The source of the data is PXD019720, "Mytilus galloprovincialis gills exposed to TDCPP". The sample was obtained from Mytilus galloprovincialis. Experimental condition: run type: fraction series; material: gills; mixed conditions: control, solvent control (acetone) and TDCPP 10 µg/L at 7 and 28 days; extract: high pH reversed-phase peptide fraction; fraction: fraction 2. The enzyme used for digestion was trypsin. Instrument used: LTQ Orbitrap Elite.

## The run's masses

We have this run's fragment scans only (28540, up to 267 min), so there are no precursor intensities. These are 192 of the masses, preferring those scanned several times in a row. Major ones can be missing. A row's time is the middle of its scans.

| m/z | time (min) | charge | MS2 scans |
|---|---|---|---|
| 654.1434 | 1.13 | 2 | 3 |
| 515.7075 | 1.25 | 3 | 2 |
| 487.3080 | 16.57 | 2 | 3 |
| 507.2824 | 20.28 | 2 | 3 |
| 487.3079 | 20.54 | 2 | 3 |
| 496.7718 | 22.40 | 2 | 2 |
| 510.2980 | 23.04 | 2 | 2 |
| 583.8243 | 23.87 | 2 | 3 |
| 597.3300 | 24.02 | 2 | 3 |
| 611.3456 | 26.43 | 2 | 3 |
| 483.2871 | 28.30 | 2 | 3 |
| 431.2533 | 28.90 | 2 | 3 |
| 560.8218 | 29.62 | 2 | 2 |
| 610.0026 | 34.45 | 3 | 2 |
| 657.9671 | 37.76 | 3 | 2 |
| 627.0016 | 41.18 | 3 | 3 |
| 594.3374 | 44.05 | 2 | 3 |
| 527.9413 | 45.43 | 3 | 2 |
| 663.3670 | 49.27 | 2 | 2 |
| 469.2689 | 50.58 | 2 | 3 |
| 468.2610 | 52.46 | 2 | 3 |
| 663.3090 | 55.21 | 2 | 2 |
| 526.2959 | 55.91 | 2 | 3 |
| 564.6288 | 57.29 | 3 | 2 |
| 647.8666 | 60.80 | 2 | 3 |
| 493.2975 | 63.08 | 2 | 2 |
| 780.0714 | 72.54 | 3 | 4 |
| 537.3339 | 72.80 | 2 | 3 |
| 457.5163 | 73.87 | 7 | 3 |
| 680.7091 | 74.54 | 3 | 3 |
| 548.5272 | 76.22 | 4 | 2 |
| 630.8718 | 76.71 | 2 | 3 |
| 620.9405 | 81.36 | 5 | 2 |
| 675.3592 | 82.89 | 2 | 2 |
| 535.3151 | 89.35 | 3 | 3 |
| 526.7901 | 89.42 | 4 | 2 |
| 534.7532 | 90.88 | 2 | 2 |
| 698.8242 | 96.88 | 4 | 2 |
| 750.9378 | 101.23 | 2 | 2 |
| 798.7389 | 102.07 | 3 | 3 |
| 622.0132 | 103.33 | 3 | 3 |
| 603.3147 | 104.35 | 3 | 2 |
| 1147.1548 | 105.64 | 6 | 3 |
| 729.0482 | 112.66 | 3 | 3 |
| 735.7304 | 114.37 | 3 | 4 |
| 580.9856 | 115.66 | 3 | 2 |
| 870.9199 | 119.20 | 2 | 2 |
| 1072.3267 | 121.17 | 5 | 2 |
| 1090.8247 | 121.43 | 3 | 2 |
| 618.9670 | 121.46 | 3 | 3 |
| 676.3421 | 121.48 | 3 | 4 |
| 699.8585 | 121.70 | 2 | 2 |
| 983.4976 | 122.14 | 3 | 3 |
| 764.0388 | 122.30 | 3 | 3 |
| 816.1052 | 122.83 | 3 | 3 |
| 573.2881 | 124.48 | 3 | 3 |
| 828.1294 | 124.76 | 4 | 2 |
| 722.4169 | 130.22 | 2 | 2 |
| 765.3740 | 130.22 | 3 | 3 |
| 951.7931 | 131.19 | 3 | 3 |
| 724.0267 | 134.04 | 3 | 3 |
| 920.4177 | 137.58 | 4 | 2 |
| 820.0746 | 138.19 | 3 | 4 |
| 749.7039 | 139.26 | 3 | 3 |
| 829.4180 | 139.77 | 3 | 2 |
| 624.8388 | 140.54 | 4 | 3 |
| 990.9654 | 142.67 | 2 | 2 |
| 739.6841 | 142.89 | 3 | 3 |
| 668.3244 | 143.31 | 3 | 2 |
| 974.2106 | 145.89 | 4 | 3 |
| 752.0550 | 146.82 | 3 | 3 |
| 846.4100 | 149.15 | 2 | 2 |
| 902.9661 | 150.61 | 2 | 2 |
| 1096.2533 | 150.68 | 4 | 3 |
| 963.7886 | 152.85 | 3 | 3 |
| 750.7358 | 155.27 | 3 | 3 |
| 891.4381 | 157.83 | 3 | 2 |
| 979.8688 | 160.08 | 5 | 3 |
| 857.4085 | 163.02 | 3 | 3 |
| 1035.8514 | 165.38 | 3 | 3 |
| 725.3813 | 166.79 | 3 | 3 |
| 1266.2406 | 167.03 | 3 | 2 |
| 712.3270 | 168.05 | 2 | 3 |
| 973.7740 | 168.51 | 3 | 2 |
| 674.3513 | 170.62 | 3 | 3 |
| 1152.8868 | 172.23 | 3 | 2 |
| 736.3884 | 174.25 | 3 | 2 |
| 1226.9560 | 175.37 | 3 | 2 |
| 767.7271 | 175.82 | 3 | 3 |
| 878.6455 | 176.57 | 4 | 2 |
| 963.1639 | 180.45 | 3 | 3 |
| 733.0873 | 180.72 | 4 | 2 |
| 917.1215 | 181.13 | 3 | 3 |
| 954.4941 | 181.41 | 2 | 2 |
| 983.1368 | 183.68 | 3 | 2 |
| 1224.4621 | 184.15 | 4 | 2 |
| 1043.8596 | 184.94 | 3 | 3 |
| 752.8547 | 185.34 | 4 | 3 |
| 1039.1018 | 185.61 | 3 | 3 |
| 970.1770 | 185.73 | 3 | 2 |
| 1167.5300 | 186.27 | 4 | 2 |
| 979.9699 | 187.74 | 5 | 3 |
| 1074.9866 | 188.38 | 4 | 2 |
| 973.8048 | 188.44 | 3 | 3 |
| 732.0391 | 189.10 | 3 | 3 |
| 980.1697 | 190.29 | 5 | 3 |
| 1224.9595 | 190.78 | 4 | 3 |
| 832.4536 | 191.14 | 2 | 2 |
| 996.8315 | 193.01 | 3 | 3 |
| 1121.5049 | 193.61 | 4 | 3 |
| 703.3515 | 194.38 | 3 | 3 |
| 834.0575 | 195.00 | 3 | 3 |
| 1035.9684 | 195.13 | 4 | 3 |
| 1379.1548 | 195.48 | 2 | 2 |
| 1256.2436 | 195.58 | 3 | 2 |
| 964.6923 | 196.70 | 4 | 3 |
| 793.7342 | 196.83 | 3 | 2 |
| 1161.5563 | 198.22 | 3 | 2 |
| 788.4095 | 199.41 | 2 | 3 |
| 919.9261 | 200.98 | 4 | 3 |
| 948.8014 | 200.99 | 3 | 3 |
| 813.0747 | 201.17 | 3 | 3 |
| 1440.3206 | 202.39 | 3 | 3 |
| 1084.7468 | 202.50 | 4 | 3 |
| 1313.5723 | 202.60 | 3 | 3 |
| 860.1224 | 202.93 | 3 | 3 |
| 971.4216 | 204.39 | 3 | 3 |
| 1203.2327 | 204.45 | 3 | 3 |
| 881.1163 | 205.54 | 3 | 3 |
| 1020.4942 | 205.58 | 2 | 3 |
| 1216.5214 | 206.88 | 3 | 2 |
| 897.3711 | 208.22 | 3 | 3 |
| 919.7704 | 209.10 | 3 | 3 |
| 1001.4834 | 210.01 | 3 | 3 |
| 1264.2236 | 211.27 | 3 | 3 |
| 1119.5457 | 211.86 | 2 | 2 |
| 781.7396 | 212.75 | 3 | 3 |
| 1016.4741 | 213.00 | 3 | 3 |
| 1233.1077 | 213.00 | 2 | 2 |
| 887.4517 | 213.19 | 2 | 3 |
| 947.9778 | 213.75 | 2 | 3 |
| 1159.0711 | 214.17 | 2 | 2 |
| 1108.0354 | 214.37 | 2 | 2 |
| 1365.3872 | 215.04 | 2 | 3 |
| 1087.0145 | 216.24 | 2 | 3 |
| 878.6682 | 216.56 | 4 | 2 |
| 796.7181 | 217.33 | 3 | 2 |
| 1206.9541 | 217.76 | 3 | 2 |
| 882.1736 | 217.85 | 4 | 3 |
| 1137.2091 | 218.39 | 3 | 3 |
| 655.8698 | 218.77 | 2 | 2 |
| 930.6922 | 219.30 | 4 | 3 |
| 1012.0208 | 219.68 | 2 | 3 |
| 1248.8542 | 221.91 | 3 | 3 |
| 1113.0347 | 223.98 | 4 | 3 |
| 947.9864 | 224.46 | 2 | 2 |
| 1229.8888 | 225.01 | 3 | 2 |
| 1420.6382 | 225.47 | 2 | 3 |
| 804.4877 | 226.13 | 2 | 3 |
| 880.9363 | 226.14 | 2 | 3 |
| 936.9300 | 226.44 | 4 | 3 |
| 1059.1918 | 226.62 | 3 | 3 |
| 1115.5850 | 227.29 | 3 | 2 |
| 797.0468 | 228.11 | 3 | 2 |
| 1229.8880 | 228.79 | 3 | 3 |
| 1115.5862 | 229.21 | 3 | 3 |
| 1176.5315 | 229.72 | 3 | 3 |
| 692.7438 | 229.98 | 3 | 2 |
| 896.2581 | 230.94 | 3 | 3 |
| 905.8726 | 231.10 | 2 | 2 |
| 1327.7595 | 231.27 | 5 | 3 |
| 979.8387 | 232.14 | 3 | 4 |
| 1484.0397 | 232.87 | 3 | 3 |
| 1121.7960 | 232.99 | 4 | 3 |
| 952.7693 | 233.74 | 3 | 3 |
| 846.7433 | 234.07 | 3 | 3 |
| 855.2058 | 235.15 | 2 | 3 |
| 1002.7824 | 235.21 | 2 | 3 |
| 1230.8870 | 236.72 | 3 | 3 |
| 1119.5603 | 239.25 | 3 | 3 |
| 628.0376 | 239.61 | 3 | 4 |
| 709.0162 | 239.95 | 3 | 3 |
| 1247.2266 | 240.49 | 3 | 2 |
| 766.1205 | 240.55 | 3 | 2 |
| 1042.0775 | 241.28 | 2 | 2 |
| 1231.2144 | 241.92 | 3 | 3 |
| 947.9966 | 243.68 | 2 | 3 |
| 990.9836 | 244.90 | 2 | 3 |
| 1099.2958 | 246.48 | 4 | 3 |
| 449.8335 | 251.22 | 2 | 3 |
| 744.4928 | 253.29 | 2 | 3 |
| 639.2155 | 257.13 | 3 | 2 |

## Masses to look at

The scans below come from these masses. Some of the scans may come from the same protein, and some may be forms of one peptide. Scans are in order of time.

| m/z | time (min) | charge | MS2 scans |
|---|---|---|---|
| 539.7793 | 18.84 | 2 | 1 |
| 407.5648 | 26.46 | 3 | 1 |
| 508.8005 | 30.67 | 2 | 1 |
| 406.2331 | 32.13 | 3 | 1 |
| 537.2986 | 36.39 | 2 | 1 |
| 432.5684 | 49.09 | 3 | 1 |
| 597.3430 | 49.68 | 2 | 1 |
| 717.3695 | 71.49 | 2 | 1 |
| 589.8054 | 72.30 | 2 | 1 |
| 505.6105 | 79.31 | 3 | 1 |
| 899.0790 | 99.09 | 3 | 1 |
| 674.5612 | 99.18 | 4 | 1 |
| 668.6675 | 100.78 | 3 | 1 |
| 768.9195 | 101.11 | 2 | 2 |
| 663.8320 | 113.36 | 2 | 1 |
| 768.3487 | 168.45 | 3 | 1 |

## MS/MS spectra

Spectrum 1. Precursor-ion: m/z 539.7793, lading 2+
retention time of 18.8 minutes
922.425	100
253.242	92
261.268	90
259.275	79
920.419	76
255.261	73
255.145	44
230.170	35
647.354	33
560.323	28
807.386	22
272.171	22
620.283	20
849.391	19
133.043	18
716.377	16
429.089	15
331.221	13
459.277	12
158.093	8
Suggested sequence: [+229.1629]-TQTSC[+57.0215]PR
Confidence: secure, 99%
Peak assignments: y2 at 272.171 | y5 at 620.283 | b1 at 331.221 | b2 at 459.277 | b3 at 560.323 | b4 at 647.354 | b5 at 807.386 | y1-17 at 158.093 | y2-17 at 255.145 | imm(C(cam)) at 133.043 | tag ion at 230.170

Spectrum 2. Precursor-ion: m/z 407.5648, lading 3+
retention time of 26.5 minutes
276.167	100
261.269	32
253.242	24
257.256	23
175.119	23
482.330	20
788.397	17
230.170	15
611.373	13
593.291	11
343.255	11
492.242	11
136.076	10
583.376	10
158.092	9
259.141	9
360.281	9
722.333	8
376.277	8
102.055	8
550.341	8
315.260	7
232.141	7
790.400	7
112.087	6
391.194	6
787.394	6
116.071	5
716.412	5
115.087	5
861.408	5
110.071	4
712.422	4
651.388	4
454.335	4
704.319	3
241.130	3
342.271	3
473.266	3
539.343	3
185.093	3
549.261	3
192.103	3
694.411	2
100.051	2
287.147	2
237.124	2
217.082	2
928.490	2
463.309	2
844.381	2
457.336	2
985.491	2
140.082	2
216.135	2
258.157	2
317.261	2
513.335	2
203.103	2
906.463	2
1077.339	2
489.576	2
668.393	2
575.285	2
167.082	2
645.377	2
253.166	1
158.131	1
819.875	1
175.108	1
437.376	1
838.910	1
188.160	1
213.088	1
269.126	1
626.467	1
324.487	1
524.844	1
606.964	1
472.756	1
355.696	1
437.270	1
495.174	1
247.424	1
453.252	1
Suggested sequence: [+229.1629]-IRETTDTR
Confidence: secure, 99%
Peak assignments: y1 at 175.119 | y2 at 276.167 | y3 at 391.194 | y4 at 492.242 | y5 at 593.291 | y6 at 722.333 | b1 at 343.255 | b6^2 at 473.266 | y1-17 at 158.092 | y2-18 at 258.157 | y2-17 at 259.141 | y5-18 at 575.285 | y6-18 at 704.319 | y7-17 at 861.408 | b2-17 at 482.330 | b3-17 at 611.373 | b4-17 at 712.422 | b6-17 at 928.490 | a1 at 315.260 | internal-TT-28 at 175.108 | internal-TT-18 at 185.093 | internal-TT at 203.103 | internal-TD at 217.082 | imm(E) at 102.055 | imm(R-17) at 112.087 | tag ion at 230.170

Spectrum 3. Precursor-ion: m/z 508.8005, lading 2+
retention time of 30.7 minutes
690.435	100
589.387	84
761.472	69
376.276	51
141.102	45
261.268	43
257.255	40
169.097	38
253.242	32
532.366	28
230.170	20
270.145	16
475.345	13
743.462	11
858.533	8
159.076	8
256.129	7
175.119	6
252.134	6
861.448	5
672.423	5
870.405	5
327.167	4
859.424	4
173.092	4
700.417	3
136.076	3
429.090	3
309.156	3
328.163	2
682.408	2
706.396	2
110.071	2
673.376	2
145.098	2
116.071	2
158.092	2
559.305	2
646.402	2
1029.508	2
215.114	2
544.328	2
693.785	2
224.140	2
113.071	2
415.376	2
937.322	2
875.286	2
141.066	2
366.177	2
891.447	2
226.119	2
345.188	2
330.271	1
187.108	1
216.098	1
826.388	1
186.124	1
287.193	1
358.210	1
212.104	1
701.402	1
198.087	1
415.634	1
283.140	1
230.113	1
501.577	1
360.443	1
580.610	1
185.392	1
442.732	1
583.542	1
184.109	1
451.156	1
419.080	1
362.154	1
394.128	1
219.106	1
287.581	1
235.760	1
Suggested sequence: SAPATGGVK[+229.1629]
Confidence: secure, 99%
Peak assignments: y1 at 376.276 | y2 at 475.345 | y3 at 532.366 | y4 at 589.387 | y5 at 690.435 | y6 at 761.472 | y7 at 858.533 | b2 at 159.076 | b3 at 256.129 | b4 at 327.167 | y5-18 at 672.423 | y6-18 at 743.462 | b2-18 at 141.066 | b4-18 at 309.156 | internal-AP-28 at 141.102 | internal-AT-28 at 145.098 | internal-AP at 169.097 | internal-AT at 173.092 | internal-TGG-18 at 198.087 | internal-ATG-18 at 212.104 | internal-TGG at 216.098 | internal-ATG at 230.113 | internal-PAT-18 at 252.134 | internal-PAT at 270.145 | tag ion at 230.170

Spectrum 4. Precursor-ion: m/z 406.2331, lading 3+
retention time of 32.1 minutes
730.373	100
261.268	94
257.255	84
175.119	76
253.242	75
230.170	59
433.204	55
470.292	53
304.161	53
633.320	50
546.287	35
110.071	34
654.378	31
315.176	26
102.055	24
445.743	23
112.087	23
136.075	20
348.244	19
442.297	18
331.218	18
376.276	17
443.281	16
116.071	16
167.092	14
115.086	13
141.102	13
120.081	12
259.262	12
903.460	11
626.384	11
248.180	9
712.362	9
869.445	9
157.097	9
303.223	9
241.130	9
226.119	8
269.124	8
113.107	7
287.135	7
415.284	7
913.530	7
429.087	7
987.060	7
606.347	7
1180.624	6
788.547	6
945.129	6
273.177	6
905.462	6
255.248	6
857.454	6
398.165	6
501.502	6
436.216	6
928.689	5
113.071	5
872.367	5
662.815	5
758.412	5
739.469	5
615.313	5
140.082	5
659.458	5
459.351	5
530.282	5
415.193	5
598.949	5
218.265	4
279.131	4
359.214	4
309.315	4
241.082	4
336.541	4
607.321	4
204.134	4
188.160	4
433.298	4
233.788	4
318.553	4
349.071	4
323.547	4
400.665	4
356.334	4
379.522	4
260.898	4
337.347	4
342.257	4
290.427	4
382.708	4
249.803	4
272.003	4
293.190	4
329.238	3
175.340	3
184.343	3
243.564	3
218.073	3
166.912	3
Suggested sequence: [+229.1629]-TRPSLEER
Confidence: secure, 99%
Peak assignments: y1 at 175.119 | y2 at 304.161 | y3 at 433.204 | y4 at 546.287 | y5 at 633.320 | y6 at 730.373 | b1 at 331.218 | b6 at 913.530 | y2-17 at 287.135 | y3-18 at 415.193 | y5-18 at 615.313 | y6-18 at 712.362 | y7-17 at 869.445 | b2-17 at 470.292 | b4-17 at 654.378 | a1 at 303.223 | imm(E) at 102.055 | imm(R-17) at 112.087 | tag ion at 230.170

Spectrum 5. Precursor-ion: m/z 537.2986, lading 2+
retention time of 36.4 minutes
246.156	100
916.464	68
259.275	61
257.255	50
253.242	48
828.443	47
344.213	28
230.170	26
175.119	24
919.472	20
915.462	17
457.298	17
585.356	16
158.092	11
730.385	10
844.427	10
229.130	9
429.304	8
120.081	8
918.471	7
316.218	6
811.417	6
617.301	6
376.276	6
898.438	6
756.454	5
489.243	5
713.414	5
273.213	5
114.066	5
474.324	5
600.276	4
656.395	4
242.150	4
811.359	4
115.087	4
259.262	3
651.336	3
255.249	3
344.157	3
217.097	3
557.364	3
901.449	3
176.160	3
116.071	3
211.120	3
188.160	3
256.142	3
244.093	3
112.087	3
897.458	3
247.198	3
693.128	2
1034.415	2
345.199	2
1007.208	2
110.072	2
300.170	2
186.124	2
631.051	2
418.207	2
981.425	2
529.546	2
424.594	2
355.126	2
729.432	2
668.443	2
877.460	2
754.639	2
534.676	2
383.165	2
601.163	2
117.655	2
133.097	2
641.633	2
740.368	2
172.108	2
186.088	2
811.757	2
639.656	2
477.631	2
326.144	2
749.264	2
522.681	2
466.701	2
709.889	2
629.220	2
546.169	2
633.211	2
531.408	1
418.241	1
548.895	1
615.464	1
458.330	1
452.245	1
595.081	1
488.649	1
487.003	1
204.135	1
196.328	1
Suggested sequence: [+229.1629]-NIQAGDAR
Confidence: secure, 99%
Peak assignments: y1 at 175.119 | y2 at 246.156 | y4 at 418.207 | y5 at 489.243 | y6 at 617.301 | y7 at 730.385 | b1 at 344.213 | b2 at 457.298 | b3 at 585.356 | b4 at 656.395 | b5 at 713.414 | b6 at 828.443 | y1-17 at 158.092 | y2-17 at 229.130 | y3-17 at 344.157 | y6-17 at 600.276 | b6-17 at 811.417 | a1 at 316.218 | a2 at 429.304 | a3 at 557.364 | internal-AGD at 244.093 | imm(R-17) at 112.087 | tag ion at 230.170

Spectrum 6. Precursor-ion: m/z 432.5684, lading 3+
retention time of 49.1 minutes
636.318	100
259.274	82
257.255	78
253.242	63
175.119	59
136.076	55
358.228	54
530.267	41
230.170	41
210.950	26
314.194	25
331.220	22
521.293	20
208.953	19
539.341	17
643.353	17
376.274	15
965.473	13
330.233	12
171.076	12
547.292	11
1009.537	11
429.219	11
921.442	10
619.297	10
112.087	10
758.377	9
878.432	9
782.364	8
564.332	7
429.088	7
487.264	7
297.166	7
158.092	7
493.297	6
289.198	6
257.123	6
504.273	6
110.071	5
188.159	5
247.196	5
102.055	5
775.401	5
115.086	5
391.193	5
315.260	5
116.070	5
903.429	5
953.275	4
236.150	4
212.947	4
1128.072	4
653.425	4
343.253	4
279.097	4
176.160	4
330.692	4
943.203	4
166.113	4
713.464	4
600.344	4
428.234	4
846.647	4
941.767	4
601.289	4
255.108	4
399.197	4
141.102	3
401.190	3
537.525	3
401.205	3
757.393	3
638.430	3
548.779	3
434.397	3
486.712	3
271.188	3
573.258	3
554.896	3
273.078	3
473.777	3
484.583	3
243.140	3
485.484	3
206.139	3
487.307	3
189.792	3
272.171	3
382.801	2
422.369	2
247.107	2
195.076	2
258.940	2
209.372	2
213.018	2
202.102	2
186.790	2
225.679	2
Suggested sequence: [+229.1629]-QYDITDRR
Confidence: secure, 98%
Peak assignments: y1 at 175.119 | y2 at 331.220 | y2^2 at 166.113 | y4 at 547.292 | y5^2 at 330.692 | y6 at 775.401 | b1 at 358.228 | b2 at 521.293 | b3 at 636.318 | b6 at 965.473 | y1-17 at 158.092 | y2-17 at 314.194 | y3-18 at 428.234 | y3-17 at 429.219 | y4-17 at 530.267 | y5-17 at 643.353 | y6-18 at 757.393 | y6-17 at 758.377 | y7-17 at 921.442 | b3-17 at 619.297 | a1 at 330.233 | a2 at 493.297 | internal-YD at 279.097 | imm(R-17) at 112.087 | imm(Y) at 136.076 | tag ion at 230.170

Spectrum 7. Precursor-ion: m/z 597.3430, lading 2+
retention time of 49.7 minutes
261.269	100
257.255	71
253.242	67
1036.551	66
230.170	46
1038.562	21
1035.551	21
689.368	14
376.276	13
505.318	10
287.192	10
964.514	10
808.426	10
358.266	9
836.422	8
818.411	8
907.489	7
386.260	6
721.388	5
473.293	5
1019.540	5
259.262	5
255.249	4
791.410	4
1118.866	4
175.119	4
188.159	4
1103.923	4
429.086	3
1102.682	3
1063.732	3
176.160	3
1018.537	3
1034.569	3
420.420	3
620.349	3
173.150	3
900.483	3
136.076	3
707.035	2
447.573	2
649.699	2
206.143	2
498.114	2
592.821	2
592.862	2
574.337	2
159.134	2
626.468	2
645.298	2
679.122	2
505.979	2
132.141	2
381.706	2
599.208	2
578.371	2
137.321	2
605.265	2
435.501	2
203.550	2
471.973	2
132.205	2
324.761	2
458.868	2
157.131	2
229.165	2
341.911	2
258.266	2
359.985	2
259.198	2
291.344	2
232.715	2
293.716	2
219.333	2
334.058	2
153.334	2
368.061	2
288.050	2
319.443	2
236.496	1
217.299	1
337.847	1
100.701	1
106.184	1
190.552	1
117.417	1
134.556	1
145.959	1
Suggested sequence: [+229.1629]-GVSTDEK[+229.1629]
Confidence: secure, 99%
Peak assignments: y1 at 376.276 | y2 at 505.318 | y3 at 620.349 | y4 at 721.388 | y5 at 808.426 | y6 at 907.489 | b1 at 287.192 | b2 at 386.260 | b3 at 473.293 | b4 at 574.337 | b5 at 689.368 | b6 at 818.411 | a1 at 259.198 | a2 at 358.266 | tag ion at 230.170

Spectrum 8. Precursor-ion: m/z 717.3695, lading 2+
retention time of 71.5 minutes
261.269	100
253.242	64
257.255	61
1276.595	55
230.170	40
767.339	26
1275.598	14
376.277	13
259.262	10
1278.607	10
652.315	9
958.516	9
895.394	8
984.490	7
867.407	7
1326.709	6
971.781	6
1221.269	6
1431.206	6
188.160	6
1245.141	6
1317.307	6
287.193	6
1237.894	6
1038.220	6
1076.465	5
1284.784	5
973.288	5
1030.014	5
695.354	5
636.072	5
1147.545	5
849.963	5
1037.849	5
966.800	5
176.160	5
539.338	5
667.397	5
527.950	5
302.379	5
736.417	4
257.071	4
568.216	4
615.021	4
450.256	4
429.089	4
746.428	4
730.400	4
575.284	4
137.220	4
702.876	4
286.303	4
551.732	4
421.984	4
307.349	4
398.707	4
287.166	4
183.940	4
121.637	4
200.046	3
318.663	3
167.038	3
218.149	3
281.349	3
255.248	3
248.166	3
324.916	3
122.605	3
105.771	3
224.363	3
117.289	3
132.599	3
Suggested sequence: [+229.1629]-GYSDDQYK[+229.1629]
Confidence: probable, 90%
Peak assignments: y1 at 376.277 | y2 at 539.338 | y3 at 667.397 | y6 at 984.490 | y7 at 1147.545 | b1 at 287.193 | b2 at 450.256 | b4 at 652.315 | b5 at 767.339 | b6 at 895.394 | a6 at 867.407 | tag ion at 230.170

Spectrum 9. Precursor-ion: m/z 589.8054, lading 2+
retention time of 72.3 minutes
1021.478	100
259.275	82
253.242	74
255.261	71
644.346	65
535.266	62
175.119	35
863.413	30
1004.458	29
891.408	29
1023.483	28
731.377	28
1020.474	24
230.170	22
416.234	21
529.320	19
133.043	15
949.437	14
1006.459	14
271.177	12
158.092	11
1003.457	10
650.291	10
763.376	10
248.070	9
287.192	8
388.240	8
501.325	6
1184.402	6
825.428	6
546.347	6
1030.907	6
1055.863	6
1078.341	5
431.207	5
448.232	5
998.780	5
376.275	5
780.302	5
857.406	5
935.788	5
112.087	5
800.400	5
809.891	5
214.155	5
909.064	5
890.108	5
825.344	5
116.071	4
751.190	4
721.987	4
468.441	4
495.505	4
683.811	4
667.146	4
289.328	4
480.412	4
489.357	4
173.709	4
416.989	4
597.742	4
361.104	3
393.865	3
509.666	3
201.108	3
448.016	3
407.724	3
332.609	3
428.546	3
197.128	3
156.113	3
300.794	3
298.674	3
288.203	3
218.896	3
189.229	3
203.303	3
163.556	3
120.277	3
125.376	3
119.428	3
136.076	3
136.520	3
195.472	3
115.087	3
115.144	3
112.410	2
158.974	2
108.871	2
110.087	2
Suggested sequence: [+229.1629]-GEIDSC[+57.0215]LR
Confidence: secure, 99%
Peak assignments: y1 at 175.119 | y2 at 288.203 | y3 at 448.232 | y4 at 535.266 | y5 at 650.291 | y6 at 763.376 | b1 at 287.192 | b2 at 416.234 | b3 at 529.320 | b4 at 644.346 | b5 at 731.377 | b6 at 891.408 | y1-17 at 158.092 | y2-17 at 271.177 | y3-17 at 431.207 | a2 at 388.240 | a3 at 501.325 | a6 at 863.413 | imm(R-17) at 112.087 | imm(C(cam)) at 133.043 | tag ion at 230.170

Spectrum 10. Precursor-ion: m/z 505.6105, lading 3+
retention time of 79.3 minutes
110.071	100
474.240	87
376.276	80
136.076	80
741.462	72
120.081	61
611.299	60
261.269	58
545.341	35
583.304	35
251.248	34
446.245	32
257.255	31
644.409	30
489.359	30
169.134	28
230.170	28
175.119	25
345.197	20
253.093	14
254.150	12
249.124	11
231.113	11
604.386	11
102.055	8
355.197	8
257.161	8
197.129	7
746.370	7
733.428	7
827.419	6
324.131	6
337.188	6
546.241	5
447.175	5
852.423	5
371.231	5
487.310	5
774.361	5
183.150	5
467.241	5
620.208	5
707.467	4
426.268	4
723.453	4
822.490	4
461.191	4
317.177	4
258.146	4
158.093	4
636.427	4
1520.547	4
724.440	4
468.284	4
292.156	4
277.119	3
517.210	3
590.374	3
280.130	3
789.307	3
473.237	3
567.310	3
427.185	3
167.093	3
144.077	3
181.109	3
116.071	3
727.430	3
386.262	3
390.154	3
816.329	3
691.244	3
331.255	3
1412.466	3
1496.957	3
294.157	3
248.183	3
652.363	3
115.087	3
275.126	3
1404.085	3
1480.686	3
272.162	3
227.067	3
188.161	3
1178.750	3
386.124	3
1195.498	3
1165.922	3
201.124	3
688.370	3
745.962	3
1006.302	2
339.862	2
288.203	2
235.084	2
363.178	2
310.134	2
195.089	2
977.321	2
Suggested sequence: [+229.1629]-DEHYPVGTIVR
Confidence: secure, 99%
Peak assignments: y1 at 175.119 | y5 at 545.341 | y6 at 644.409 | y7 at 741.462 | y7^2 at 371.231 | b1 at 345.197 | b2 at 474.240 | b3 at 611.299 | b4 at 774.361 | y1-17 at 158.093 | y2-17 at 257.161 | y7-18 at 723.453 | y7-17 at 724.440 | a2 at 446.245 | a3 at 583.304 | a4 at 746.370 | internal-PV-28 at 169.134 | internal-PV at 197.129 | internal-PVG at 254.150 | internal-VGT at 258.146 | internal-GTI at 272.162 | internal-PVGT at 355.197 | internal-PVGTI at 468.284 | imm(E) at 102.055 | imm(H) at 110.071 | imm(Y) at 136.076 | tag ion at 230.170

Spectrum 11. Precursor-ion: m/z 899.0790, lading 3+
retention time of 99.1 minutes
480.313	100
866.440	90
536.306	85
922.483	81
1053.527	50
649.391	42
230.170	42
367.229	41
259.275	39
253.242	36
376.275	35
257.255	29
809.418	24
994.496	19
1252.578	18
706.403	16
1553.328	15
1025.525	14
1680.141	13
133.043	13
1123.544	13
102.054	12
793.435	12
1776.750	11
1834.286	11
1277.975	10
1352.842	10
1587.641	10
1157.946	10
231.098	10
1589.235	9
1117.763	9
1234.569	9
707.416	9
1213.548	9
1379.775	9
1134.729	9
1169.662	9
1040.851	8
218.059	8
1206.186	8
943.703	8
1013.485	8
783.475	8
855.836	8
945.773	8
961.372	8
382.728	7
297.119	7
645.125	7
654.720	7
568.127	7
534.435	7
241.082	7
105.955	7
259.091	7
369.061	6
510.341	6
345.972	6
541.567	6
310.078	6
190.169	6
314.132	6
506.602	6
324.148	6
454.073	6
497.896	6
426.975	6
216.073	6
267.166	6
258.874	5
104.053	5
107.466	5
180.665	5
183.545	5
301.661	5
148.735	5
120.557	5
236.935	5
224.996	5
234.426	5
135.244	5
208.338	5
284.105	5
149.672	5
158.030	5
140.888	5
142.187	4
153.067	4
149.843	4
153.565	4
Suggested sequence: [+229.1629]-HLPESEMC[+57.0215]TEEEQGC[+57.0215]IC[+57.0215]K[+229.1629]
Confidence: secure, 99%
Peak assignments: y1 at 376.275 | y2 at 536.306 | y3 at 649.391 | y4 at 809.418 | y5 at 866.440 | y6 at 994.496 | y7 at 1123.544 | y8 at 1252.578 | b1 at 367.229 | b2 at 480.313 | b4 at 706.403 | b5 at 793.435 | b6 at 922.483 | b7 at 1053.527 | b8 at 1213.548 | y8-18 at 1234.569 | a7 at 1025.525 | internal-GC[+57.0215] at 218.059 | internal-TE at 231.098 | internal-EE-18 at 241.082 | internal-EE at 259.091 | internal-PES at 314.132 | imm(E) at 102.054 | imm(M) at 104.053 | imm(C(cam)) at 133.043 | tag ion at 230.170

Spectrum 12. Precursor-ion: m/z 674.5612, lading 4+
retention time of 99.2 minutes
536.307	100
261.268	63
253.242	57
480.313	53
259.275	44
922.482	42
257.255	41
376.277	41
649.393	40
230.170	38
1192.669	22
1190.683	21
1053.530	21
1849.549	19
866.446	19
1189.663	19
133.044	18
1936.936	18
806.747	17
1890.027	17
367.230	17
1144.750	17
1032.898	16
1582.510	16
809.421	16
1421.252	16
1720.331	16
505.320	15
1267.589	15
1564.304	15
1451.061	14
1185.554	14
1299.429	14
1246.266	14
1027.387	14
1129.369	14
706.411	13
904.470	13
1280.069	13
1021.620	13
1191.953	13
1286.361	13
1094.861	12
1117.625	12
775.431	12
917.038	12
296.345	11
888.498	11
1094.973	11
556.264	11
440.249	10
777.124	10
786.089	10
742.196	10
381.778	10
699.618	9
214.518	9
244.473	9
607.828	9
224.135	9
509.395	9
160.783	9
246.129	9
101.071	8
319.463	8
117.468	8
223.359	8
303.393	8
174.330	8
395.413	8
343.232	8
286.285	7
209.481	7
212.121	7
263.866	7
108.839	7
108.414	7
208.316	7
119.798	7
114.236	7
The same neutral mass as scan 11, in a different charge state and at about the same time. Recurring here: scan 11's b4, b6, b7, y1, y2, y3, y4 and y5.
Suggested sequence: [+229.1629]-HLPESEMC[+57.0215]TEEEQGC[+57.0215]IC[+57.0215]K[+229.1629]
Confidence: secure, 99%
Peak assignments: y1 at 376.277 | y2 at 536.307 | y3 at 649.393 | y4 at 809.421 | y5 at 866.446 | b1 at 367.230 | b2 at 480.313 | b4 at 706.411 | b6 at 922.482 | b7 at 1053.530 | b5-18 at 775.431 | b6-18 at 904.470 | imm(Q) at 101.071 | imm(C(cam)) at 133.044 | tag ion at 230.170

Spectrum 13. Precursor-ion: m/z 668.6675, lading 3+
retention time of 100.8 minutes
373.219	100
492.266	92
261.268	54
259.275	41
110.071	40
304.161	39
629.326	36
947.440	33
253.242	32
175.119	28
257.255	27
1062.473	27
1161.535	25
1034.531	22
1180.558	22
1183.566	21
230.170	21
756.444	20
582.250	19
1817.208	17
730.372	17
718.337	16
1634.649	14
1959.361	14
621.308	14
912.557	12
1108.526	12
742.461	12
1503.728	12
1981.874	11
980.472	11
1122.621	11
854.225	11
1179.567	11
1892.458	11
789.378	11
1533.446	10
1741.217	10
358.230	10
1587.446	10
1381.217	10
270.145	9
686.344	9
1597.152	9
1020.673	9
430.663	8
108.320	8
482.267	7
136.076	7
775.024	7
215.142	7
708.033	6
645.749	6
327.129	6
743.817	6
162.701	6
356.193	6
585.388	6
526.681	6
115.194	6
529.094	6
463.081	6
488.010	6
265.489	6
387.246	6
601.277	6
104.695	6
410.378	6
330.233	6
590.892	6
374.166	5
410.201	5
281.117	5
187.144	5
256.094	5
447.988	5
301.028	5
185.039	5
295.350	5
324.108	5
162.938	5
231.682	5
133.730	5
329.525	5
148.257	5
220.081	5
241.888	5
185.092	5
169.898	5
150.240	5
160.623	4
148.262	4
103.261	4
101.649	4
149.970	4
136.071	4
Suggested sequence: [+229.1629]-FDHTIVDGTATEDPTR
Confidence: secure, 99%
Peak assignments: y1 at 175.119 | y3 at 373.219 | y6 at 718.337 | y7 at 789.378 | y9 at 947.440 | y10 at 1062.473 | y11 at 1161.535 | b2 at 492.266 | b3 at 629.326 | b4 at 730.372 | y3-17 at 356.193 | imm(H) at 110.071 | tag ion at 230.170
Likely interfering peptide: [+229.1629]-QLGLDYDER, charge 2, m/z 669.35; its peaks: y2 at 304.161 | y4 at 582.250 | b5 at 756.444 | y8 at 980.472 | b7 at 1034.531

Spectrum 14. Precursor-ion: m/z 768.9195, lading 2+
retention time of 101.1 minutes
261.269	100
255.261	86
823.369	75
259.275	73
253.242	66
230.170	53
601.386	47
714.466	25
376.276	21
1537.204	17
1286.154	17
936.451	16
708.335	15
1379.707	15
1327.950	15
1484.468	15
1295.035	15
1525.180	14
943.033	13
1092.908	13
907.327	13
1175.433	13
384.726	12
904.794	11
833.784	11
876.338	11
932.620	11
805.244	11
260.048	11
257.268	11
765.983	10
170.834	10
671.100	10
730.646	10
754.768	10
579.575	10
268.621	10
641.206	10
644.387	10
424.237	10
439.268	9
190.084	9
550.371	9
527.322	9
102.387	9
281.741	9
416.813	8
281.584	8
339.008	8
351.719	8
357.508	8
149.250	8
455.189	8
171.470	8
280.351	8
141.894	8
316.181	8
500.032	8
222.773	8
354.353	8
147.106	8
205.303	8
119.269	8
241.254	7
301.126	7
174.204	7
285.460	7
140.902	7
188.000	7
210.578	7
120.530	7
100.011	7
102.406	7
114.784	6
Suggested sequence: [+229.1629]-YGEEDLPGAK[+229.1629]
Confidence: probable, 90%
Peak assignments: y1 at 376.276 | y4 at 601.386 | y5 at 714.466 | b4 at 708.335 | b5 at 823.369 | b6 at 936.451 | tag ion at 230.170

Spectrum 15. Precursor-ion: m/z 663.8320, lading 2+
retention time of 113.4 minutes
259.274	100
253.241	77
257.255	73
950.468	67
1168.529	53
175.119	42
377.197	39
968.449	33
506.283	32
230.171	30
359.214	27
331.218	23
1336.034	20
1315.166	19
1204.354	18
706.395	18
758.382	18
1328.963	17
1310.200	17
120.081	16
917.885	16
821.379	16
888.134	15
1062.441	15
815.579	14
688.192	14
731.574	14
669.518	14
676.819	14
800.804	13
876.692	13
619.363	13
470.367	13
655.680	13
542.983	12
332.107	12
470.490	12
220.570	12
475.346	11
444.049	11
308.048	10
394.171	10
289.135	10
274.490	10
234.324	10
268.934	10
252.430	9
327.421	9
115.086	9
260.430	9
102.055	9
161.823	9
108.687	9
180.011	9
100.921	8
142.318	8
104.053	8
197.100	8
Suggested sequence: [+229.1629]-EFLSEDAMR
Confidence: favoured, 80%
Could also be: none of these, outside chance, 20%
Peak assignments: y1 at 175.119 | y3 at 377.197 | y7 at 821.379 | y8 at 968.449 | b1 at 359.214 | b2 at 506.283 | b3 at 619.363 | b4 at 706.395 | b6 at 950.468 | y2-17 at 289.135 | a1 at 331.218 | internal-SED at 332.107 | imm(E) at 102.055 | imm(M) at 104.053 | imm(F) at 120.081 | tag ion at 230.171

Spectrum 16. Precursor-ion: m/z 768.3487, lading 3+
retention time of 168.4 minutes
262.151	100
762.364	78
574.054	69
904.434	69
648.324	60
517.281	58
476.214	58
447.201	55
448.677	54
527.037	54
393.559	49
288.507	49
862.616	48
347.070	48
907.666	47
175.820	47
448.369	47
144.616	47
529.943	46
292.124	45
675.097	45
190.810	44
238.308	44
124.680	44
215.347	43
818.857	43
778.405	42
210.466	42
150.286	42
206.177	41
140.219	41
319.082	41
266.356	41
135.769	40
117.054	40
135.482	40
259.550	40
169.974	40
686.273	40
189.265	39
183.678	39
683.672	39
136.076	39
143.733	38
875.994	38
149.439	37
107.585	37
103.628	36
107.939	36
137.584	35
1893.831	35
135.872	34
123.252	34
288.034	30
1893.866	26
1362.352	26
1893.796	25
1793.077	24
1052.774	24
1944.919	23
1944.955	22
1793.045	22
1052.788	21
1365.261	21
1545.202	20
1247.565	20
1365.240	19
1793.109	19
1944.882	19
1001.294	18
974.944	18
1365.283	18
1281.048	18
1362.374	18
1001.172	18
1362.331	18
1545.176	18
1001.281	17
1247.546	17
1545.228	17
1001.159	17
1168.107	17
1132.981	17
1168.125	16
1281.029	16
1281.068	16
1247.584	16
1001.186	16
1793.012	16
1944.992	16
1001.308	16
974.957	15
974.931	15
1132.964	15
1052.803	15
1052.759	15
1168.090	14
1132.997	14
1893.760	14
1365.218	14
Suggested sequence: [+229.1629]-ESAMNYMEDVALANAC[+57.0215]ER
Confidence: probable, 90%
Peak assignments: y8 at 904.434 | y11 at 1247.565 | b3 at 517.281 | b4 at 648.324 | b5 at 762.364 | imm(Y) at 136.076

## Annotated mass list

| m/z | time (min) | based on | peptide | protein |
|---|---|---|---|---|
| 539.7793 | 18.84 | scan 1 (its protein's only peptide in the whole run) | [+229.1629]-TQTSC[+57.0215]PR | Dipeptidyl peptidase 1 (A0A8B6HD04) (rests on one peptide) |
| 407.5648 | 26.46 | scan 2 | [+229.1629]-IRETTDTR | Tektin (A0A8B6HQ37) |
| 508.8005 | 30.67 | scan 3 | SAPATGGVK[+229.1629] | Histone H2A (A0A8B6F4A1) |
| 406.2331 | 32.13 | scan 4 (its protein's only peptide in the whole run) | [+229.1629]-TRPSLEER | Catenin alpha-like (A0A3L5TRQ9) (rests on one peptide) |
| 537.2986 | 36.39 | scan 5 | [+229.1629]-NIQAGDAR | Golgi apparatus protein 1 (A0A8B6HJY5) |
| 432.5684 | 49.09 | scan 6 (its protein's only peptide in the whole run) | [+229.1629]-QYDITDRR | Selenium-binding protein 1 (A0A8B6CP85) (rests on one peptide) |
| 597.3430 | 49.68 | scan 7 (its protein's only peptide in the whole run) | [+229.1629]-GVSTDEK[+229.1629] | BRO1 domain-containing protein (A0A8B6FYY2) (rests on one peptide) |
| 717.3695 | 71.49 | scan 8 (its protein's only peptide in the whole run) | [+229.1629]-GYSDDQYK[+229.1629] | Uncharacterized protein (A0A8B6BME3) (rests on one peptide) |
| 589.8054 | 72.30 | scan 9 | [+229.1629]-GEIDSC[+57.0215]LR | Tektin (A0A8B6HQ37) |
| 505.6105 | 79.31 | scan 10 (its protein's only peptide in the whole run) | [+229.1629]-DEHYPVGTIVR | Prostaglandin reductase 1 (A0A8B6D491) (rests on one peptide) |
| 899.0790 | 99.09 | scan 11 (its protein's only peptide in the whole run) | [+229.1629]-HLPESEMC[+57.0215]TEEEQGC[+57.0215]IC[+57.0215]K[+229.1629] | Uncharacterized protein (A0A8B6DR16) (rests on one peptide) |
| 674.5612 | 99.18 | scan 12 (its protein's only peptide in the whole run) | [+229.1629]-HLPESEMC[+57.0215]TEEEQGC[+57.0215]IC[+57.0215]K[+229.1629] | Uncharacterized protein (A0A8B6DR16) (rests on one peptide) |
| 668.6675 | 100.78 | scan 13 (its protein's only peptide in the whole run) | [+229.1629]-FDHTIVDGTATEDPTR | Eukaryotic translation initiation factor 3 subunit C (A0A8B6D4L3) (rests on one peptide) |
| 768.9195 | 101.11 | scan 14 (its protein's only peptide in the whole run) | [+229.1629]-YGEEDLPGAK[+229.1629] | Tetratricopeptide repeat protein 30 (A0A8B6CPP5) (rests on one peptide) |
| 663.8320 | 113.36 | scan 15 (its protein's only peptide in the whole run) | [+229.1629]-EFLSEDAMR (uncertain) | Dynein axonemal heavy chain 7 (A0A8B6GAC6), if the peptide is right (rests on one peptide) |
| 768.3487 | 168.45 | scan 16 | [+229.1629]-ESAMNYMEDVALANAC[+57.0215]ER | Golgi apparatus protein 1 (A0A8B6HJY5) |

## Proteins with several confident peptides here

- Scans 2 and 9: 2 peptides of Tektin (MGAL_10B037938, A0A8B6HQ37). These scans cover residues 317-324 and 345-352 of its 489 residues.
- Scans 5 and 16: 2 peptides of Golgi apparatus protein 1 (MGAL_10B091160, A0A8B6HJY5). These scans cover residues 519-526 and 997-1014 of its 1202 residues.